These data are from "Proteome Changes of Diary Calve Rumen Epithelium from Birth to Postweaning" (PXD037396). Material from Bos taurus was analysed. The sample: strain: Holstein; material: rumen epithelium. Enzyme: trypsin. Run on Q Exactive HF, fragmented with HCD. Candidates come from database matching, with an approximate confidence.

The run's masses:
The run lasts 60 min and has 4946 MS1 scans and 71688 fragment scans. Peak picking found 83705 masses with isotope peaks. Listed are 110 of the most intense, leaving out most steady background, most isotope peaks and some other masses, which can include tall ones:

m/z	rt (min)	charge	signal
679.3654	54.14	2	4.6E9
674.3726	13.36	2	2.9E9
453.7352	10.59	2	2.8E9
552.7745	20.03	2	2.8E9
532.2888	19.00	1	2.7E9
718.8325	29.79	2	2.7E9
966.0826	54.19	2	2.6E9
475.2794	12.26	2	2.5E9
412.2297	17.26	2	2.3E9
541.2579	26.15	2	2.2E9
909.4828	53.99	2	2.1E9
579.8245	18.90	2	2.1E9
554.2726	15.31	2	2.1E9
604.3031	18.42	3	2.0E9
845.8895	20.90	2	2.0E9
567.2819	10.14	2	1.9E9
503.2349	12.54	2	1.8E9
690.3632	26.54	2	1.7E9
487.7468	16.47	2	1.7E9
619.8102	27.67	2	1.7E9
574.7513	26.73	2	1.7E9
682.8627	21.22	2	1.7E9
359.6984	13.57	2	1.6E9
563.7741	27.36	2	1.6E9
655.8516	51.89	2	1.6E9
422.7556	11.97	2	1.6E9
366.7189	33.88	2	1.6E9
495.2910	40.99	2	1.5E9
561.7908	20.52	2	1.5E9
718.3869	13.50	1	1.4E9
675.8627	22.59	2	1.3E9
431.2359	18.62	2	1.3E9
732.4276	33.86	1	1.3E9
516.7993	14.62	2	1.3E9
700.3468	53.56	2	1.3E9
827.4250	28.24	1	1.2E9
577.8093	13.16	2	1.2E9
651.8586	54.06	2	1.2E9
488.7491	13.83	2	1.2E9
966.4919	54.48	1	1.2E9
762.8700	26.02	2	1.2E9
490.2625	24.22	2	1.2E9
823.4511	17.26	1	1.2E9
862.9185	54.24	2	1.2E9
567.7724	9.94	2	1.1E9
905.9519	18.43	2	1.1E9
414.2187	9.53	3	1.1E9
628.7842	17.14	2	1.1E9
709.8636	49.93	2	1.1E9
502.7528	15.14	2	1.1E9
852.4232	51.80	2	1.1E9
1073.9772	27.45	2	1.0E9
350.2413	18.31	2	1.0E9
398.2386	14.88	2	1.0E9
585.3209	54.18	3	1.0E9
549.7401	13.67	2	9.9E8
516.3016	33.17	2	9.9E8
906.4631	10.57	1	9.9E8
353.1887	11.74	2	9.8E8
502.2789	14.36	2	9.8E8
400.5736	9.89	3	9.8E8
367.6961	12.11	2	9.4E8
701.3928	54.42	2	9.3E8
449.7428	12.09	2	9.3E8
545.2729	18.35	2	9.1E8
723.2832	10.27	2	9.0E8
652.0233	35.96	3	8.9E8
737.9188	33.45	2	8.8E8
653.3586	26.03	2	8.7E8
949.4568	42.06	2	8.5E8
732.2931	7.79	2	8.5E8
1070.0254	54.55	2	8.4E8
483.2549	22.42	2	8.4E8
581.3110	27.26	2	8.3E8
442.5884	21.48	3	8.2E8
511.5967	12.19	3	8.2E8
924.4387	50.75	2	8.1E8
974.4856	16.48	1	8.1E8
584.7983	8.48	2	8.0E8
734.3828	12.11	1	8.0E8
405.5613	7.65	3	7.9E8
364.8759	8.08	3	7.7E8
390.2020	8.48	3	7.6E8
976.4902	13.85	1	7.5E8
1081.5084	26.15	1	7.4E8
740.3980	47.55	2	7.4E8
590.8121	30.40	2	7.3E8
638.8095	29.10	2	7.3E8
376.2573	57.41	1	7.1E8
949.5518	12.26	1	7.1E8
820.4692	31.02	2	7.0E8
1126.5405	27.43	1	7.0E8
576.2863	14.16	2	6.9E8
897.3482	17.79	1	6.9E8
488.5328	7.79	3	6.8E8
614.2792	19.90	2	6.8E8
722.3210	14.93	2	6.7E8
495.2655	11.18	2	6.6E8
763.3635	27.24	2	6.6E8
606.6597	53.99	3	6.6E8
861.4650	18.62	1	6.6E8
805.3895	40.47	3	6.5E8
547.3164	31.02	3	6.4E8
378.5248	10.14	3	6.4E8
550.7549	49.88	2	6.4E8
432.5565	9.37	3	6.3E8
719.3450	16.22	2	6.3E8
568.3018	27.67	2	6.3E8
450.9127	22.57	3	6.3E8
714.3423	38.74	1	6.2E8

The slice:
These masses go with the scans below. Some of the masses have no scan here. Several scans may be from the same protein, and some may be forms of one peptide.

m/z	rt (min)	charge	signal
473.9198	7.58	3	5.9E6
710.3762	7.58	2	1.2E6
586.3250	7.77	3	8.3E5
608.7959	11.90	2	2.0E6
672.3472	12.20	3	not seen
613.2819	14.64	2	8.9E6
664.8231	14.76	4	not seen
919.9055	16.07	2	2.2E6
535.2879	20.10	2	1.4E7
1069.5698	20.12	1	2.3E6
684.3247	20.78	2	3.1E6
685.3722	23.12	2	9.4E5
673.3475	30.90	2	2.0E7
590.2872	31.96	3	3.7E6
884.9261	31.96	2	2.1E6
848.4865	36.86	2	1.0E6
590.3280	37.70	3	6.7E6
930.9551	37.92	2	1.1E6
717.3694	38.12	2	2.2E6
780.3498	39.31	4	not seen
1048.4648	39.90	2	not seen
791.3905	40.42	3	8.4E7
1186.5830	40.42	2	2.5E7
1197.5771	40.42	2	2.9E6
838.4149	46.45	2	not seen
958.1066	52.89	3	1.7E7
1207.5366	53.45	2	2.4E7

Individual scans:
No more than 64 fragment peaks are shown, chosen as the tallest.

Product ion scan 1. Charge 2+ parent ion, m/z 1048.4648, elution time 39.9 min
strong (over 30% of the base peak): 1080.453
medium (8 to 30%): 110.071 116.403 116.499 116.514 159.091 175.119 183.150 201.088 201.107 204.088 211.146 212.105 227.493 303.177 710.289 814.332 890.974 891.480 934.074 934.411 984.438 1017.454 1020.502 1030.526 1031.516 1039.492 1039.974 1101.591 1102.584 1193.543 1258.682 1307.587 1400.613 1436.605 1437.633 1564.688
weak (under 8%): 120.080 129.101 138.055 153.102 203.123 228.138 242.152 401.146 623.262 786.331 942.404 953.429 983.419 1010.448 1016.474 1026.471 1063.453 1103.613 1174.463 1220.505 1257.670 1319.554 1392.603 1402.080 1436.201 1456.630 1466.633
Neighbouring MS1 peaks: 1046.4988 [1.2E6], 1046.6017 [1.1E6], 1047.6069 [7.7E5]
First choice: EAMSLQENLPC(cam)ISC(cam)SSNR
Estimated confidence: confident, 99%
Not ruled out: none in contention
From: Plexin-B2 (PLXNB2, G3X755)
Annotated peaks:
1080.453 y9
1564.688 y13
710.289 y6
1307.587 y11
175.119 y1
1193.543 y10
201.088 b2
1016.474 b9
983.419 y8
1456.630 b13-NH3
401.146 b4-H2O
623.262 y5

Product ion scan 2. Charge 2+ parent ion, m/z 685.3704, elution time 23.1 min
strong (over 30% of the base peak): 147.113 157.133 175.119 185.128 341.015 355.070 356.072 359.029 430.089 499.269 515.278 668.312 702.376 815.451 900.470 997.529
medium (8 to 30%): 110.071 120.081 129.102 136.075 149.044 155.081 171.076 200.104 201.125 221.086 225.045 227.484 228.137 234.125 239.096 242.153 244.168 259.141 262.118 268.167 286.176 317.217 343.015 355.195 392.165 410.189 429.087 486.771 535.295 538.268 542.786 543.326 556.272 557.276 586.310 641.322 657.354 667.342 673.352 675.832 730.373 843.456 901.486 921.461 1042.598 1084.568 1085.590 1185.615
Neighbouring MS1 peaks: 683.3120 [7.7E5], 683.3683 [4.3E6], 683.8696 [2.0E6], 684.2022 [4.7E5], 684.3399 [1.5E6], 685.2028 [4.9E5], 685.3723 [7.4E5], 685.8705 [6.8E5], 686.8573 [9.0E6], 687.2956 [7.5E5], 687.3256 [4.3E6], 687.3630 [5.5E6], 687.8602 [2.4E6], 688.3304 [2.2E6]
First choice: AITSPGGLSAPSSPK
Estimated confidence: confident, 99%
Not ruled out: none in contention
From: Crystallin beta-gamma domain containing 2 (CRYBG2, A0A3Q1MVS6)
Annotated peaks:
997.529 y11
499.269 y11++
157.133 a2
185.128 b2
515.278 y5
900.470 y10
147.113 y1
129.102 y1-H2O
244.168 y2
1185.615 y13
673.352 y7
268.167 b3-H2O
355.195 b4-H2O
1084.568 y12
843.456 y9
286.176 b3
542.786 y12++

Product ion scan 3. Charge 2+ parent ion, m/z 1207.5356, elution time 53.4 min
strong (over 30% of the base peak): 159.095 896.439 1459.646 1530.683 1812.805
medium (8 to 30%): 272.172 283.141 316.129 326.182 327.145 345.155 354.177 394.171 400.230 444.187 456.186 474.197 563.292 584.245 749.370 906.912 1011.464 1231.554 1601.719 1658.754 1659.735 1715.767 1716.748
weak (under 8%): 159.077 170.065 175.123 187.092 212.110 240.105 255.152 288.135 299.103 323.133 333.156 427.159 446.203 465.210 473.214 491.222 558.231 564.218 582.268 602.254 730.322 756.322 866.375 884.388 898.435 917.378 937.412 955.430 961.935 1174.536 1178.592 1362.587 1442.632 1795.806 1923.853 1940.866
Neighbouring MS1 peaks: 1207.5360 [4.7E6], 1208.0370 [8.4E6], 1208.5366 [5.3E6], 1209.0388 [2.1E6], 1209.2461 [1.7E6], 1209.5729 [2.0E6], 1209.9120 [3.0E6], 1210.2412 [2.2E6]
First choice: GTWEQPGGAAPMGYDFWYQPR
Estimated confidence: confident, 99%
Not ruled out: none in contention
From: Methanethiol oxidase (SELENBP1, Q2KJ32)
Annotated peaks:
1459.646 y11
1812.805 y16
896.439 y6
1530.683 y12
327.145 b3-H2O
272.172 y2
316.129 internal-WE
354.177 internal-PGGAA
1231.554 y9
474.197 b4
283.141 internal-QPG
906.912 y16++
1715.767 y15
563.292 y4
400.230 y3
444.187 internal-WEQ
456.186 b4-H2O
749.370 y5
1601.719 y13
1011.464 y7
345.155 b3
584.245 b5-H2O
1658.754 y14
446.203 a4
961.935 y17-H2O++
730.322 y11++
288.135 internal-TW
1362.587 y10
955.430 b10
1174.536 y8
884.388 b9
159.077 b2
1923.853 y17-NH3
602.254 b5
1795.806 y16-NH3
866.375 b9-H2O
1442.632 y11-NH3
1940.866 y17
937.412 b10-H2O
756.322 b7

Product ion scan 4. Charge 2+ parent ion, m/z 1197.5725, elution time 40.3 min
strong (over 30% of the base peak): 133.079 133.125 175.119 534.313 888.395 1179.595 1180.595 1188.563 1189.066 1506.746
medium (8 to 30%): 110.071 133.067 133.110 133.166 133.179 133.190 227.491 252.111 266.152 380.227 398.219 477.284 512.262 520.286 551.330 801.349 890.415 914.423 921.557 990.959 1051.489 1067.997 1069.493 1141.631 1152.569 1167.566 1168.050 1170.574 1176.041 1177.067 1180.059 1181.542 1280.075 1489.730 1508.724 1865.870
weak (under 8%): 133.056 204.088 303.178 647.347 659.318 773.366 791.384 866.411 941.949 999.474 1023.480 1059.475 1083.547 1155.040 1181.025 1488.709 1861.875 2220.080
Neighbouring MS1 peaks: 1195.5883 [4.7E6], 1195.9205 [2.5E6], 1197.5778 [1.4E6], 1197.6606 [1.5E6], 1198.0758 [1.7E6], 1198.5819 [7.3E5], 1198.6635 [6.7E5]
First choice: FLHNPAADQGFVGC(cam)ALGSNIQR plus a sodium ion in place of a proton (+21.982 Da), site not determined
Estimated confidence: tentative, 40%
Not ruled out: none in contention
From: Methanethiol oxidase (SELENBP1, Q2KJ32), if the peptide is right
Annotated peaks:
888.395 b8
1506.746 y14
1189.066 p-NH3++
175.119 y1
1188.563 p-H2O++
512.262 b4
398.219 b3
1489.730 y14-NH3
1865.870 y18-NH3
110.071 immonium H
941.949 y18++
303.178 y2

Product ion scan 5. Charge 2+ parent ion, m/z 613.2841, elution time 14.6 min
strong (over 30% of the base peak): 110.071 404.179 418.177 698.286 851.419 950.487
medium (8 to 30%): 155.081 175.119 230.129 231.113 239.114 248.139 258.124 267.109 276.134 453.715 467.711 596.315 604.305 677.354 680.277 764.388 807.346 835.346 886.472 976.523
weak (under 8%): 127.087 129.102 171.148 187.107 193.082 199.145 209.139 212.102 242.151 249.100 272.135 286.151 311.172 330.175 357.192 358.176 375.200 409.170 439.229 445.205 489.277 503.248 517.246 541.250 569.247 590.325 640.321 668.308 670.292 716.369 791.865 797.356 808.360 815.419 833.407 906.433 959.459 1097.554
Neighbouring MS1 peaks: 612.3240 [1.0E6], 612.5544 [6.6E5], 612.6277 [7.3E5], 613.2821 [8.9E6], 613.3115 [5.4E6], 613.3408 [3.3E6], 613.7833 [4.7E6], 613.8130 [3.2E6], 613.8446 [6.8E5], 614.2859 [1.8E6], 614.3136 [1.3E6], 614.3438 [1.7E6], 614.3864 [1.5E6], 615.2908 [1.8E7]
First choice: HETWSGHVVSS
Estimated confidence: confident, 99%
Not ruled out: none in contention
From: Calcium regulated heat stable protein 1 (CARHSP1, A0AAA9TBX6)
Annotated peaks:
418.177 b7++
110.071 immonium H
698.286 b6
467.711 b8++
267.109 b2
835.346 b7
680.277 b6-H2O
239.114 a2
517.246 b9++
193.082 y2
249.100 b2-H2O
409.170 b7-H2O++
959.459 y9
670.292 a6

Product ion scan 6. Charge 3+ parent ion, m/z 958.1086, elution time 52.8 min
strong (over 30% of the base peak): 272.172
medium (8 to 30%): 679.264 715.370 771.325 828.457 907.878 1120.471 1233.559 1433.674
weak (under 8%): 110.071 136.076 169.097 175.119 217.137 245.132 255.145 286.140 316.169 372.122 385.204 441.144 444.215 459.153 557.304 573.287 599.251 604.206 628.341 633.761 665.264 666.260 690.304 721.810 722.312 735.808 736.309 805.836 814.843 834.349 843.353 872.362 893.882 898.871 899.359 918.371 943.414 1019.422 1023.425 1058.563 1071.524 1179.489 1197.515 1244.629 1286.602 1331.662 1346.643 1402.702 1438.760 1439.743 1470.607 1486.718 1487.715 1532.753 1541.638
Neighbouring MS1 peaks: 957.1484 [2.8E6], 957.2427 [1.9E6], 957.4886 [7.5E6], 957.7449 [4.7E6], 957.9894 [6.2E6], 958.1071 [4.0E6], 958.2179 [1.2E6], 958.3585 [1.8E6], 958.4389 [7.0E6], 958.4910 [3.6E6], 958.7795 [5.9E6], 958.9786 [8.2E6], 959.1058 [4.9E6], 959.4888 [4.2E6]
First choice: C(pyrocam)DLSYLHTSHC(cam)LASGEVMISALGDPR
Estimated confidence: leaning, 70%
Not ruled out: none in contention
From: Methanethiol oxidase (SELENBP1, Q2KJ32), if the peptide is right
Annotated peaks:
272.172 y2
907.878 b16++
715.370 y7
679.264 b11++
828.457 y8
771.325 b13++
736.309 b12++ M+1
217.137 internal-MI-CO
735.808 b12++
175.119 y1
1331.662 y13
1058.563 y10
245.132 internal-MI
604.206 b5-H2O
1244.629 y12
459.153 b4
441.144 b4-H2O
110.071 immonium H
628.341 y6
1402.702 y14
872.362 b7
255.145 y2-NH3
843.353 b15++
805.836 b14-H2O++
286.140 internal-GEV
557.304 y5
599.251 b10++
136.076 immonium Y
444.215 y4
834.349 b15-H2O++
1470.607 b12
814.843 b14++
1541.638 b13
898.871 b16-H2O++
1179.489 b10-H2O
372.122 b3

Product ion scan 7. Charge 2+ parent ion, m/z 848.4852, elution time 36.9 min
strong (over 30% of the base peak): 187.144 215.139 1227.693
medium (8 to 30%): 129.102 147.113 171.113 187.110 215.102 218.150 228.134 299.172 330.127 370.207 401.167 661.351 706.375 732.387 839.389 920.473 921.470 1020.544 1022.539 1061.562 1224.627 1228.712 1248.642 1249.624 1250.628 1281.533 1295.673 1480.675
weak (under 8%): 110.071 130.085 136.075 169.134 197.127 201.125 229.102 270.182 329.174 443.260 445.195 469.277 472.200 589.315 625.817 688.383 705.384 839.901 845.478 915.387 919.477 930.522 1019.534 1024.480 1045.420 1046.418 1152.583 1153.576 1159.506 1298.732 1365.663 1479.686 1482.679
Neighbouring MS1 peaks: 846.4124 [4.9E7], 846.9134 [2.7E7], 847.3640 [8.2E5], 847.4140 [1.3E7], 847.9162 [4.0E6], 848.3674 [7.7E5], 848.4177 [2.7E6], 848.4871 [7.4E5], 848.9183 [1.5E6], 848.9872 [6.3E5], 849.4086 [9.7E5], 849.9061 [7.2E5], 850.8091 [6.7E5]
First choice: VAVQAPATLIAPSSSVGK
Estimated confidence: fairly confident, 90%
Not ruled out: none in contention
From: Crystallin beta-gamma domain containing 2 (CRYBG2, A0A3Q1MVS6)
Annotated peaks:
1227.693 y13
661.351 y7
187.110 y2-NH3
732.387 y8
147.113 y1
129.102 y1-H2O
171.113 b2
299.172 internal-AVQ
370.207 internal-AVQA
845.478 y9
705.384 y15-NH3++
1298.732 y14
130.085 y1-NH3
469.277 b5
270.182 b3
Probable second peptide in the scan: DVDAAYMNKVELEAK, 2+, precursor 848.42. Ions: b2 215.102, y2 218.150, b4 401.167, b5 472.200, y6 688.383, y8 930.522, y9 1061.562, y10 1224.627, y11 1295.673

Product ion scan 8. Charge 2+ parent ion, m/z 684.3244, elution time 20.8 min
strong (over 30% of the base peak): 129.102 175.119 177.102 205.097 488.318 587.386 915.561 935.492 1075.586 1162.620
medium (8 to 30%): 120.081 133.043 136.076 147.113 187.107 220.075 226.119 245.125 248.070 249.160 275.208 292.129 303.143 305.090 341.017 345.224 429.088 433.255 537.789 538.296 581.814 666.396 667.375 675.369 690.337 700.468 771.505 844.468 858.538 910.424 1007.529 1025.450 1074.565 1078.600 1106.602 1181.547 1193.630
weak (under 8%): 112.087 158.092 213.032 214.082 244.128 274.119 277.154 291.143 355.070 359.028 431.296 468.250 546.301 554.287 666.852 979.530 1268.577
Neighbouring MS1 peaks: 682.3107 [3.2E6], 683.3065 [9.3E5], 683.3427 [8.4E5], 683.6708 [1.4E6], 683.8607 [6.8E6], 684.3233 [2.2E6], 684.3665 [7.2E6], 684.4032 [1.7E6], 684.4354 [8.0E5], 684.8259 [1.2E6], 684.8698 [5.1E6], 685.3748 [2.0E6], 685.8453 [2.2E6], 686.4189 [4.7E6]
First choice: VSGVDGYETEGVR
Estimated confidence: fairly confident, 90%
Not ruled out: none in contention
From: DNA replication licensing factor MCM6 (MCM6, Q2KIZ8)
Annotated peaks:
175.119 y1
1025.450 y9
910.424 y8
136.076 immonium Y
226.119 b3-H2O
187.107 b2
1181.547 y11
690.337 y6
158.092 y1-NH3
112.087 immonium R-NH3
1268.577 y12
244.128 b3
Probable second peptide in the scan: GFSC(cam)GSAIVGGVKK, 2+, precursor 683.86. Ions: y1 147.113, b2 205.097, y2 275.208, b3 292.129, y4 431.296, y5 488.318, y6 587.386, y7 700.468, y8 771.505, y9 858.538, y10 915.561, y11 1075.586, y12 1162.620

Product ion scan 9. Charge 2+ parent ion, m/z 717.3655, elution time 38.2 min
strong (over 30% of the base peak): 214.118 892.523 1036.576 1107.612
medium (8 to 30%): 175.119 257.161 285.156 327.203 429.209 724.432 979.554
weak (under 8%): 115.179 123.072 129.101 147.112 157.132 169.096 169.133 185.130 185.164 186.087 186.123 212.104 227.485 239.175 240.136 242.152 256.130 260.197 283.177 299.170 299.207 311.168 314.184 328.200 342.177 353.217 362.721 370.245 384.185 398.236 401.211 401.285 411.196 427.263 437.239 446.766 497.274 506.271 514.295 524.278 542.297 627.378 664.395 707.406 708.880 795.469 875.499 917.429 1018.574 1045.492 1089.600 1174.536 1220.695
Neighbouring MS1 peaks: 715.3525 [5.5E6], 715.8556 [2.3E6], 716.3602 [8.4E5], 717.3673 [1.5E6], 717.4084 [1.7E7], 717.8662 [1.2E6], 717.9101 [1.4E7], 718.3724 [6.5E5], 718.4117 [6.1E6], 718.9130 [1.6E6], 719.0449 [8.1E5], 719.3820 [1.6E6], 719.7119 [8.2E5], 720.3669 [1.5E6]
First choice: GGPVQVLEDQELK and a sodium ion in place of a proton (+21.982 Da), position not fixed by the fragments
Estimated confidence: doubtful, 35%
Not ruled out: none in contention
From: Methanethiol oxidase (SELENBP1, Q2KJ32), if the peptide is right
Annotated peaks:
1174.536 b11
147.112 y1
917.429 b9
129.101 y1-H2O
212.104 b3
283.177 a4
1045.492 b10
311.168 b4
260.197 y2

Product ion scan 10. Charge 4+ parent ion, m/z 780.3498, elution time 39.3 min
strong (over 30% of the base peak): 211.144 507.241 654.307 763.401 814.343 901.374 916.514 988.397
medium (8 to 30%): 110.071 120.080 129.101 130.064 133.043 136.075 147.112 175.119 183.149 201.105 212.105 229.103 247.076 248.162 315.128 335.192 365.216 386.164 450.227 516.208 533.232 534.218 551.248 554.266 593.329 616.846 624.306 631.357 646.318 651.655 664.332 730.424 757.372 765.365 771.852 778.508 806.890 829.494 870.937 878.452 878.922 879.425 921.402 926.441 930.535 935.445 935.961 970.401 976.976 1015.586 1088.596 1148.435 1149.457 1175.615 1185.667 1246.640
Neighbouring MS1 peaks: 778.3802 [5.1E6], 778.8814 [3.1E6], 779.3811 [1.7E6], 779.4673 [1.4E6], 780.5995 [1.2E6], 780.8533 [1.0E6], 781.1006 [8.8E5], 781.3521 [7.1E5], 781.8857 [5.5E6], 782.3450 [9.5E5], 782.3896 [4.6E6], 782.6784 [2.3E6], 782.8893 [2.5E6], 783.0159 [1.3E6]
First choice: LPMPNLKDELHHSGWNTC(cam)SSC(cam)FGDSTK
Estimated confidence: confident, 99%
Not ruled out: none in contention
From: Methanethiol oxidase (SELENBP1, Q2KJ32)
Annotated peaks:
988.397 y9
654.307 y6
901.374 y8
507.241 y5
814.343 y7
211.144 b2
1148.435 y10
935.445 b16++
133.043 immonium C(cam)
183.149 a2
335.192 y3
129.101 y1-H2O
976.976 b17-H2O++
147.112 y1
120.080 immonium F
248.162 y2
110.071 immonium H
878.452 b15++
450.227 y4
970.401 y9-H2O
926.441 b16-H2O++

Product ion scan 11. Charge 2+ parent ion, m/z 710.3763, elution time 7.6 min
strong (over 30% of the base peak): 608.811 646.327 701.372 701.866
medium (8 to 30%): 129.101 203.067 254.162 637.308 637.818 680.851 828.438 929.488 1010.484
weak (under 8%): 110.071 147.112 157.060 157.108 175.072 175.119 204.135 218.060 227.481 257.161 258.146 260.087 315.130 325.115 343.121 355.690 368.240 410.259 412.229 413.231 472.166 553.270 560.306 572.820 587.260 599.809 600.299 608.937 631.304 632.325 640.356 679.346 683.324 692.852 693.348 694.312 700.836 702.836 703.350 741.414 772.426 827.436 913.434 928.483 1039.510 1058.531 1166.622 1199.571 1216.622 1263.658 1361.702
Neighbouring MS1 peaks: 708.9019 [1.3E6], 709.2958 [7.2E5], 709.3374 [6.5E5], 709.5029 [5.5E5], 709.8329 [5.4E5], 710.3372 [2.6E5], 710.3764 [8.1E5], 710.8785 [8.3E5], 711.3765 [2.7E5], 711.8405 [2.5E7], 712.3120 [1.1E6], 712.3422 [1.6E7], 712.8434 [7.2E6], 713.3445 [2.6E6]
First choice: RPRPPNAPSQDGK
Estimated confidence: confident, 99%
Not ruled out: none in contention
From: Y-box binding protein 3 (YBX3, A0A3Q1LIJ0)
Annotated peaks:
608.811 b11++
701.866 p-NH3++
701.372 p-H2O++
1010.484 y10
129.101 y1-H2O
254.162 b2
772.426 b7-NH3
631.304 y6
600.299 b11-NH3++
410.259 b3
147.112 y1
204.135 y2
599.809 b11-H2O++
1263.658 y12
1216.622 b11
913.434 y9
1199.571 b11-NH3
632.325 y12++

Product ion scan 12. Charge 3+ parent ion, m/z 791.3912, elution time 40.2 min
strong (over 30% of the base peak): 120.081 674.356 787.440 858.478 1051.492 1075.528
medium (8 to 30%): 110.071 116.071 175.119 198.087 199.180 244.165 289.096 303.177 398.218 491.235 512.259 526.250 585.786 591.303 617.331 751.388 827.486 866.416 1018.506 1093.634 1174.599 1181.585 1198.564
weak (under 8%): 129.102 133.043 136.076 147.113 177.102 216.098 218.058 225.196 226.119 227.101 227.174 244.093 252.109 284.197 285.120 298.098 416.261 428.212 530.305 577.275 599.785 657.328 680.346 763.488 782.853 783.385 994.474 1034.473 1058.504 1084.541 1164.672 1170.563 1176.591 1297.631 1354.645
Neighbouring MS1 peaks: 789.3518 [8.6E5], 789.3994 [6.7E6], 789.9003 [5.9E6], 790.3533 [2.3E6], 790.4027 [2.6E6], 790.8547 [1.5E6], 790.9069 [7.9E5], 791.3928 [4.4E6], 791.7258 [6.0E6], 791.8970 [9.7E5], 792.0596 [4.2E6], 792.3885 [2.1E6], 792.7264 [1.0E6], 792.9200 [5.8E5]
First choice: FLHNPAADQGFVGC(cam)ALGSNIQR
Estimated confidence: confident, 99%
Not ruled out: none in contention
From: Methanethiol oxidase (SELENBP1, Q2KJ32)
Annotated peaks:
674.356 y6
1075.528 y10
787.440 y7
120.081 immonium F
1051.492 b10
858.478 y8
1198.564 b11
1174.599 y11
1018.506 y9
175.119 y1
512.259 b4
591.303 b5-H2O
617.331 y5
526.250 b10++
866.416 b8
751.388 b7
289.096 internal-GC(cam)A
398.218 b3
110.071 immonium H
303.177 y2
252.109 internal-HN
1297.631 b12
680.346 b6
530.305 y4
599.785 b11++
994.474 b9
216.098 internal-DQ-CO
1058.504 y10-NH3
244.093 internal-DQ
1170.563 a11
133.043 immonium C(cam)
218.058 internal-GC(cam)
416.261 y3
657.328 y6-NH3
1034.473 b10-NH3
1354.645 b13

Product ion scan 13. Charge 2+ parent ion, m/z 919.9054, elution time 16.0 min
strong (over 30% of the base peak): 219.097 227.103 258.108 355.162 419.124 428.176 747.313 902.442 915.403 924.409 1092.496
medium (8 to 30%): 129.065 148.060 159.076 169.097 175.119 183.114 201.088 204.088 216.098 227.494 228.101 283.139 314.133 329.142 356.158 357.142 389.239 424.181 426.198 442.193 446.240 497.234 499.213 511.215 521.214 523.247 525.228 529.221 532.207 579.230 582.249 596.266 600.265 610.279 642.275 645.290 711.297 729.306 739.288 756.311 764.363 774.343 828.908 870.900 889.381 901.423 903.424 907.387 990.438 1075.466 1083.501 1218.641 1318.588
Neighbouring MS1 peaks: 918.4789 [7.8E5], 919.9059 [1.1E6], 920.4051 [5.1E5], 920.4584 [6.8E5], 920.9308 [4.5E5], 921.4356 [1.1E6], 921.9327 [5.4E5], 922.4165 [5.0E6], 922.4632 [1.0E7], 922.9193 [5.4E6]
First choice: AGEAPSENPAPAPEQSSAE
Estimated confidence: confident, 99%
Not ruled out: none in contention
From: Y-box binding protein 3 (YBX3, A0A3Q1LIJ0)
Annotated peaks:
747.313 y7
915.403 y9
355.162 internal-PEQ
1092.496 b12
924.409 b10
258.108 b3
428.176 internal-PSEN
219.097 y2
227.103 internal-PE
756.311 b8
739.288 b8-NH3
596.266 internal-PSENPA
1083.501 y11
329.142 b4
201.088 y2-H2O
148.060 y1
729.306 y7-H2O
642.275 b7
1075.466 b12-NH3
426.198 b5
610.279 internal-PAPEQS
600.265 internal-PEQSSA
525.228 internal-PSENP
442.193 internal-PEQS
523.247 internal-PAPEQ
314.133 internal-PSE
283.139 internal-NPA
159.076 internal-SA
521.214 y5
169.097 internal-AP
907.387 b10-NH3
129.065 b2
216.098 internal-QS
529.221 internal-PEQSS
1318.588 b14

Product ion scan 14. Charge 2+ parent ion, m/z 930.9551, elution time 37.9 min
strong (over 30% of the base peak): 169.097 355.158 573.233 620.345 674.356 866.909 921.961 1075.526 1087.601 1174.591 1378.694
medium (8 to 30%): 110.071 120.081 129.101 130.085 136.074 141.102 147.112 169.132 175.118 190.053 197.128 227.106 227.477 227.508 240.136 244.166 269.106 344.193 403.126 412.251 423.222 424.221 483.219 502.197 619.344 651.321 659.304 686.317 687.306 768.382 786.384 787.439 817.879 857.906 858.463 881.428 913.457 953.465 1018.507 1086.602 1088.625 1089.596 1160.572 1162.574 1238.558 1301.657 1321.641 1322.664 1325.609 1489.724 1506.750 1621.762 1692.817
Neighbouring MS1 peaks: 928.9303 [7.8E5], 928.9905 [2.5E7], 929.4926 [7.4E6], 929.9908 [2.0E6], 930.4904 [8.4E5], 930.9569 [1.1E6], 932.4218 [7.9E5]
Relative to scan 12, the neutral mass is about 511.26 Da lighter. Shared peaks include scan 12's y1, y6, y7, y8, y9, y10 and y11. Shifted by that mass: scan 12's b7 to 240.136 (b3 here), b8 to 355.158 (b4 here), b9 to 483.219 (b5 here), b11 to 687.306 (b7 here), b12 to 786.384 (b8 here).
First choice: PAADQGFVGC(cam)ALGSNIQR
Estimated confidence: confident, 99%
Not ruled out: none in contention
From: Methanethiol oxidase (SELENBP1, Q2KJ32)
Annotated peaks:
1075.526 y10
1174.591 y11
1378.694 y13
674.356 y6
921.961 p-H2O++
355.158 b4
169.097 b2
175.118 y1
240.136 b3
768.382 b8-H2O
858.463 y8
1018.507 y9
1506.750 y14
141.102 a2
787.439 y7
1621.762 y15
786.384 b8
1692.817 y16
687.306 b7
120.081 immonium F
483.219 b5
1489.724 y14-NH3

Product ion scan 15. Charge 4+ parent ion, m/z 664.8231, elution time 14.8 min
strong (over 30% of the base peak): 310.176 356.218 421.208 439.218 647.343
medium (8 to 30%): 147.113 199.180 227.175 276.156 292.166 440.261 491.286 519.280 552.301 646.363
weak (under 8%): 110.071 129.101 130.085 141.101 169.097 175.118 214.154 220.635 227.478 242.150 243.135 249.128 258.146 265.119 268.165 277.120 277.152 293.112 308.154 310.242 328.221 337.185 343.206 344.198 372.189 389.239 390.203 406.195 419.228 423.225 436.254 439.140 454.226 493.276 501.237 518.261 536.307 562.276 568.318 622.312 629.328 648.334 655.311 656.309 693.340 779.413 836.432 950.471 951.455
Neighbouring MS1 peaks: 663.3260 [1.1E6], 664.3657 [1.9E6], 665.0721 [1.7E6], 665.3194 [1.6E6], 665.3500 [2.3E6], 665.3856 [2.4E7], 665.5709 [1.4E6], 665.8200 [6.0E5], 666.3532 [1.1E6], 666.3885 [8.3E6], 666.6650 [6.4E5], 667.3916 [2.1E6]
First choice: PAPAVGEAEDKENQQAANGPNQPPAR
Estimated confidence: fairly confident, 90%
Not ruled out: none in contention
From: Y-box binding protein 3 (YBX3, A0A3Q1LIJ0)
Annotated peaks:
440.261 y4
169.097 b2
779.413 y7
175.118 y1
141.101 a2
836.432 y8
568.318 y5
220.635 y4++
436.254 b5
622.312 b7
950.471 y9
343.206 y3
337.185 b4
493.276 b6
655.311 y18+++

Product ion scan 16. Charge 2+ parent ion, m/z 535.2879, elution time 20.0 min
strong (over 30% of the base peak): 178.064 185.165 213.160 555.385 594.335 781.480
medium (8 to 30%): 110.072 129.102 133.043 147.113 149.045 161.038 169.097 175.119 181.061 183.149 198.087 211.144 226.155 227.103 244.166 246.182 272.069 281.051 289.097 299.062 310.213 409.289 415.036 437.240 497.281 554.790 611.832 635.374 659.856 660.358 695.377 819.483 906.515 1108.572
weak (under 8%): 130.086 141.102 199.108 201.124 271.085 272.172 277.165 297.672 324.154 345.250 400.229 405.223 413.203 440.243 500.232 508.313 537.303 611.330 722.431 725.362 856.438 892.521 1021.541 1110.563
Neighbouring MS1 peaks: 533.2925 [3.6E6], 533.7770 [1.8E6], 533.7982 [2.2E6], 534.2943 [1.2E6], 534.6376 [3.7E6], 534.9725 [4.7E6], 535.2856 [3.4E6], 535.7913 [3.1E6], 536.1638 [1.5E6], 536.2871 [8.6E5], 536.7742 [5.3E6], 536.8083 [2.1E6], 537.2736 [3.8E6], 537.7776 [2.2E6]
First choice: C(cam)QPEPLVVK
Estimated confidence: confident, 99%
Not ruled out: none in contention
From: Methanethiol oxidase (SELENBP1, Q2KJ32)
Annotated peaks:
781.480 y7
555.385 y5
289.097 b2
310.213 internal-PLV
133.043 a1
437.240 internal-PEPL
129.102 y1-H2O
147.113 y1
272.069 b2-NH3
246.182 y2
635.374 internal-PEPLVV
345.250 y3
271.085 b2-H2O
324.154 internal-PEP
892.521 y8-NH3
130.086 y1-NH3
Probable second peptide in the scan: IVAPISDSPKPPPQR, 3+, precursor 534.64. Ions: y1 175.119, b2 213.160, y3 400.229, y4 497.281, y5 594.335, y6 722.431, y7 819.483, y8 906.515, y9 1021.541, y10 1108.572

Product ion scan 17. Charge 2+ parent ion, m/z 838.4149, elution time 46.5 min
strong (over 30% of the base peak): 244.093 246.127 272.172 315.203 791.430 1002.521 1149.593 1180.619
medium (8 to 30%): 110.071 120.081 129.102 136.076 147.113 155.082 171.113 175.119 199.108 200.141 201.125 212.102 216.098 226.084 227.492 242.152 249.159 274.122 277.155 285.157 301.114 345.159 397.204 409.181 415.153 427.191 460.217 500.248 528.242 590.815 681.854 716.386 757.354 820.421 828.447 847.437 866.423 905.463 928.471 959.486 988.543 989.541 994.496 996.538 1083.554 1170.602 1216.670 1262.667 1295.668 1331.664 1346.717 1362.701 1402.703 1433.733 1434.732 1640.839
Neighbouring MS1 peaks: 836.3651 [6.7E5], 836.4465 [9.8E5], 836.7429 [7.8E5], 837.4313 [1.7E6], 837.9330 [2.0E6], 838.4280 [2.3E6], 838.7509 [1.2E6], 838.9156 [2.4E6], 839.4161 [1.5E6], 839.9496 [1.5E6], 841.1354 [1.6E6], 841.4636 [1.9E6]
First choice: C(cam)LASGEVMISALGDPR
Estimated confidence: leaning, 80%
Not ruled out: none in contention
From: Methanethiol oxidase (SELENBP1, Q2KJ32), if the peptide is right
Annotated peaks:
272.172 y2
246.127 a2
175.119 y1
345.159 b3
274.122 b2
1402.703 y14
1331.664 y13
427.191 y4-NH3

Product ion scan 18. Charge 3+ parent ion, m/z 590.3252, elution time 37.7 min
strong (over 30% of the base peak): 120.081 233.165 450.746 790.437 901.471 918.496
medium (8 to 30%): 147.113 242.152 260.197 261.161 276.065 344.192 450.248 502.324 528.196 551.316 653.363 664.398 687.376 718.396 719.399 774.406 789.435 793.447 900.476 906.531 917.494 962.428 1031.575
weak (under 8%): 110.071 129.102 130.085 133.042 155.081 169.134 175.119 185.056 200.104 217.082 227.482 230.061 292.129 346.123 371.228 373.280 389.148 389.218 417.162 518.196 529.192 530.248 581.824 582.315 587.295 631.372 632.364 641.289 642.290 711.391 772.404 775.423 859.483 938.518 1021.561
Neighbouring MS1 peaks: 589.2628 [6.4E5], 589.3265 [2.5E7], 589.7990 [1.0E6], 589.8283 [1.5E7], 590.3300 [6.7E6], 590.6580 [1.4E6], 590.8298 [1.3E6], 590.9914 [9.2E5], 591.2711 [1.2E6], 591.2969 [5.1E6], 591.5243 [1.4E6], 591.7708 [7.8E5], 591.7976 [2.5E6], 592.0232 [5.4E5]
First choice: TPQLAAAVSGVSPGASSLR
Estimated confidence: fairly confident, 90%
Not ruled out: none in contention
From: Plakophilin-3 (PKP3, A0A452DJL3)
Annotated peaks:
687.376 y7
344.192 y7++
774.406 y8
653.363 b7
175.119 y1
582.315 b6
Probable second peptide in the scan: FLQASEELLK, 2+, precursor 589.33. Ions: y1 147.113, y2 260.197, b2 261.161, y3 373.280, b3 389.218, y4 502.324, y6 718.396, y7 789.435, y8 917.494

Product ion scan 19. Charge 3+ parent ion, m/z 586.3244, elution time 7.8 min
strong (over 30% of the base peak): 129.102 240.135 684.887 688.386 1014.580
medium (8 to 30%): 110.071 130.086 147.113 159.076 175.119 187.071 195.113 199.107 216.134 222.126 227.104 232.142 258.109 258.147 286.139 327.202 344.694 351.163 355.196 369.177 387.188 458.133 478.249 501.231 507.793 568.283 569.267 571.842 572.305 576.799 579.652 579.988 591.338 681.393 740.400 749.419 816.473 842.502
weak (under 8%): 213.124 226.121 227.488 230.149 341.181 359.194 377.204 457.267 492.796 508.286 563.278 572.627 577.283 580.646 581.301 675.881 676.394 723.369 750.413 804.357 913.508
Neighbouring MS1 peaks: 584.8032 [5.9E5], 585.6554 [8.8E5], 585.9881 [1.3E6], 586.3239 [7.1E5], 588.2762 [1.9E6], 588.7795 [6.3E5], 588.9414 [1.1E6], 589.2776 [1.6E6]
First choice: EKEPEKPTKPLTTEK as its M+2 isotope
Estimated confidence: confident, 99%
Not ruled out: none in contention
From: Small ArfGAP 1 (SMAP1, A0AAA9SVU7)
Annotated peaks:
129.102 y1-H2O
240.135 b2-H2O
688.386 y6
1014.580 y9
684.887 y12++
369.177 b3-H2O
579.988 p-NH3+++
740.400 b13++
147.113 y1
258.147 b2
387.188 b3
579.652 p-H2O+++
355.196 internal-KEP
227.104 internal-EP
344.694 y6++
681.393 internal-PEKPTK
327.202 internal-KPT
749.419 y13++
478.249 y4
507.793 y9++
571.842 y10++
199.107 internal-PT
130.086 y1-NH3
591.338 y5
816.473 y7
377.204 y3
723.369 b6-H2O
230.149 a2
675.881 y12-H2O++
359.194 a3

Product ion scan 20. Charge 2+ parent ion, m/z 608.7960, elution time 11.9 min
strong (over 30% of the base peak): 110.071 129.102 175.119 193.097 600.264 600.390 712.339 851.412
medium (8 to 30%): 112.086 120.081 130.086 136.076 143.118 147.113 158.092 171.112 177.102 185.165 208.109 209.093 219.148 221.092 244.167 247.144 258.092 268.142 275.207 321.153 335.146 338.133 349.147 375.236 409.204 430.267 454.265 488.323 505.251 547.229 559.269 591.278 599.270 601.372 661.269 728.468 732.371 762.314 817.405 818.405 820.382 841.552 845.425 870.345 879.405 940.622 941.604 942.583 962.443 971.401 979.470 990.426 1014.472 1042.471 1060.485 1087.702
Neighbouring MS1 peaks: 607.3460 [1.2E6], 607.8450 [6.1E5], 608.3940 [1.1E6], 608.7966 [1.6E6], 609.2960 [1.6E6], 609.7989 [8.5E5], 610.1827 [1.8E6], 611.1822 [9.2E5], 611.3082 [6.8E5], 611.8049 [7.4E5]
First choice: GYQRPYNYR
Estimated confidence: confident, 99%
Not ruled out: none in contention
From: Y-box binding protein 3 (YBX3, A0A3Q1LIJ0)
Annotated peaks:
712.339 y5
175.119 y1
193.097 a2
851.412 y6-NH3
879.405 b7
979.470 y7-NH3
1014.472 a8
505.251 b4
136.076 immonium Y
221.092 b2
158.092 y1-NH3
349.147 b3
321.153 a3
1042.471 b8
112.086 immonium R-NH3

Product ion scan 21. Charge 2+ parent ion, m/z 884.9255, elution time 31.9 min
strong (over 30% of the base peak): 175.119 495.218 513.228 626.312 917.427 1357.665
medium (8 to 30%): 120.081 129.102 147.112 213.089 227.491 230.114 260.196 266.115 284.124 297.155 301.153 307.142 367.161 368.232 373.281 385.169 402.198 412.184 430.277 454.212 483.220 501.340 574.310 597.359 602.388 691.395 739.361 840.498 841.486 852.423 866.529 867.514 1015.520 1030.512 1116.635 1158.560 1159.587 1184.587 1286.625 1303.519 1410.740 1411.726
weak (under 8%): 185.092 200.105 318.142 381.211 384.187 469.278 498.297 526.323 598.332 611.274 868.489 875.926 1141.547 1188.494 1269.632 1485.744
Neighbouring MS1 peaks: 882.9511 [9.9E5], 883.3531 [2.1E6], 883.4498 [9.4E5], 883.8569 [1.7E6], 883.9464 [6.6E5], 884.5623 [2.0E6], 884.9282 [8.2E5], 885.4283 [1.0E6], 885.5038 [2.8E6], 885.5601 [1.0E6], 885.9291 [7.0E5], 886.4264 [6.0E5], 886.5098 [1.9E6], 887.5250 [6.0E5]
First choice: DPAQAQQLPMDYVHR
Estimated confidence: confident, 99%
Not ruled out: none in contention
From: Phenylalanine--tRNA ligase alpha subunit (FARSA, A7MBD4)
Annotated peaks:
917.427 y7
175.119 y1
1357.665 y11
1030.512 y8
1286.625 y10
1158.560 y9
284.124 b3
574.310 y4
483.220 b5
412.184 b4
213.089 b2
297.155 internal-PAQ
852.423 b8
266.115 b3-H2O
611.274 b6
875.926 p-H2O++
384.187 a4
1141.547 y9-NH3
185.092 a2
1485.744 y12

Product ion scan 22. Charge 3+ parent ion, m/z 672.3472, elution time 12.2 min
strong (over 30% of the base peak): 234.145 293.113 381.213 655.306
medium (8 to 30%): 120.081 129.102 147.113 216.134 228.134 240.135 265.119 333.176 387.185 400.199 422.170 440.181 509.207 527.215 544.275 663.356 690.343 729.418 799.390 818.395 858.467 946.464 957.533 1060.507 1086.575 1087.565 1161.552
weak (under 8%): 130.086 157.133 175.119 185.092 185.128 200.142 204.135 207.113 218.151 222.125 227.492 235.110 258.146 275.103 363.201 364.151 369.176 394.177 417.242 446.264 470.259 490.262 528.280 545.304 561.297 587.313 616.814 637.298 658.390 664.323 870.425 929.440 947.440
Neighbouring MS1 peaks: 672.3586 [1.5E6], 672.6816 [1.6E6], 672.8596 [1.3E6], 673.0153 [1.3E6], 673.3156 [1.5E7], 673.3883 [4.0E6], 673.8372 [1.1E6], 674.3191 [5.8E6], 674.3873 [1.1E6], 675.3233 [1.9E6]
First choice: unknown

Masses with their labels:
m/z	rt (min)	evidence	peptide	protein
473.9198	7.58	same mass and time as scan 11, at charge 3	RPRPPNAPSQDGK	YBX3
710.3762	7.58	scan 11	RPRPPNAPSQDGK	YBX3
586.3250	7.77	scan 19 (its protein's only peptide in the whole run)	EKEPEKPTKPLTTEK as its M+2 isotope	SMAP1 (rests on one peptide)
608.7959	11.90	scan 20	GYQRPYNYR	YBX3
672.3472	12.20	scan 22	not assigned	-
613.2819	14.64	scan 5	HETWSGHVVSS	CARHSP1
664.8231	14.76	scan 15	PAPAVGEAEDKENQQAANGPNQPPAR	YBX3
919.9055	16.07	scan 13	AGEAPSENPAPAPEQSSAE	YBX3
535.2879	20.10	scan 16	C(cam)QPEPLVVK	SELENBP1
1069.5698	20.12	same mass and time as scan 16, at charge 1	C(cam)QPEPLVVK	SELENBP1
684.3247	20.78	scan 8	VSGVDGYETEGVR	MCM6
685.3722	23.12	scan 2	AITSPGGLSAPSSPK	CRYBG2
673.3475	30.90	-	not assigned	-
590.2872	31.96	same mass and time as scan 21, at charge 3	DPAQAQQLPMDYVHR	FARSA
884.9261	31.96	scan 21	DPAQAQQLPMDYVHR	FARSA
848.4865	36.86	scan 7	VAVQAPATLIAPSSSVGK	CRYBG2
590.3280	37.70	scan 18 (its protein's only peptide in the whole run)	TPQLAAAVSGVSPGASSLR	PKP3 (rests on one peptide)
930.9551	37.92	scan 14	PAADQGFVGC(cam)ALGSNIQR	SELENBP1
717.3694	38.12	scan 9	GGPVQVLEDQELK + a sodium ion in place of a proton (+21.982 Da) (site open) (only a guess)	SELENBP1, if the peptide is right
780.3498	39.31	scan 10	LPMPNLKDELHHSGWNTC(cam)SSC(cam)FGDSTK	SELENBP1
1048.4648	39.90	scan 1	EAMSLQENLPC(cam)ISC(cam)SSNR	PLXNB2
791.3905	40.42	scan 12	FLHNPAADQGFVGC(cam)ALGSNIQR	SELENBP1
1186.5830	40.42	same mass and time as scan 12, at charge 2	FLHNPAADQGFVGC(cam)ALGSNIQR	SELENBP1
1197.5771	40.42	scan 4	FLHNPAADQGFVGC(cam)ALGSNIQR and a sodium ion in place of a proton (+21.982 Da), position not fixed by the fragments (only a guess)	SELENBP1, if the peptide is right
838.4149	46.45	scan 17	C(cam)LASGEVMISALGDPR (uncertain)	SELENBP1, if the peptide is right
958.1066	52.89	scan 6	C(pyrocam)DLSYLHTSHC(cam)LASGEVMISALGDPR (uncertain)	SELENBP1, if the peptide is right
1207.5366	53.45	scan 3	GTWEQPGGAAPMGYDFWYQPR	SELENBP1

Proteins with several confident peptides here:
- Scans 2 and 7: 2 peptides of Crystallin beta-gamma domain containing 2 (CRYBG2, A0A3Q1MVS6). These scans cover residues 773-787 and 922-939 of its 1890 residues.
- Scans 3, 10, 12, 14 and 16: 5 peptides of Methanethiol oxidase (SELENBP1, Q2KJ32). These scans cover residues 63-89, 175-195, 255-276 and 371-379 of its 472 residues. Scans 4, 6, 9 and 17 may belong here too.
- Scans 11, 13, 15 and 20: 4 peptides of Y-box binding protein 3 (YBX3, A0A3Q1LIJ0). These scans cover residues 403-428, 430-438, 440-452 and 456-474 of its 474 residues.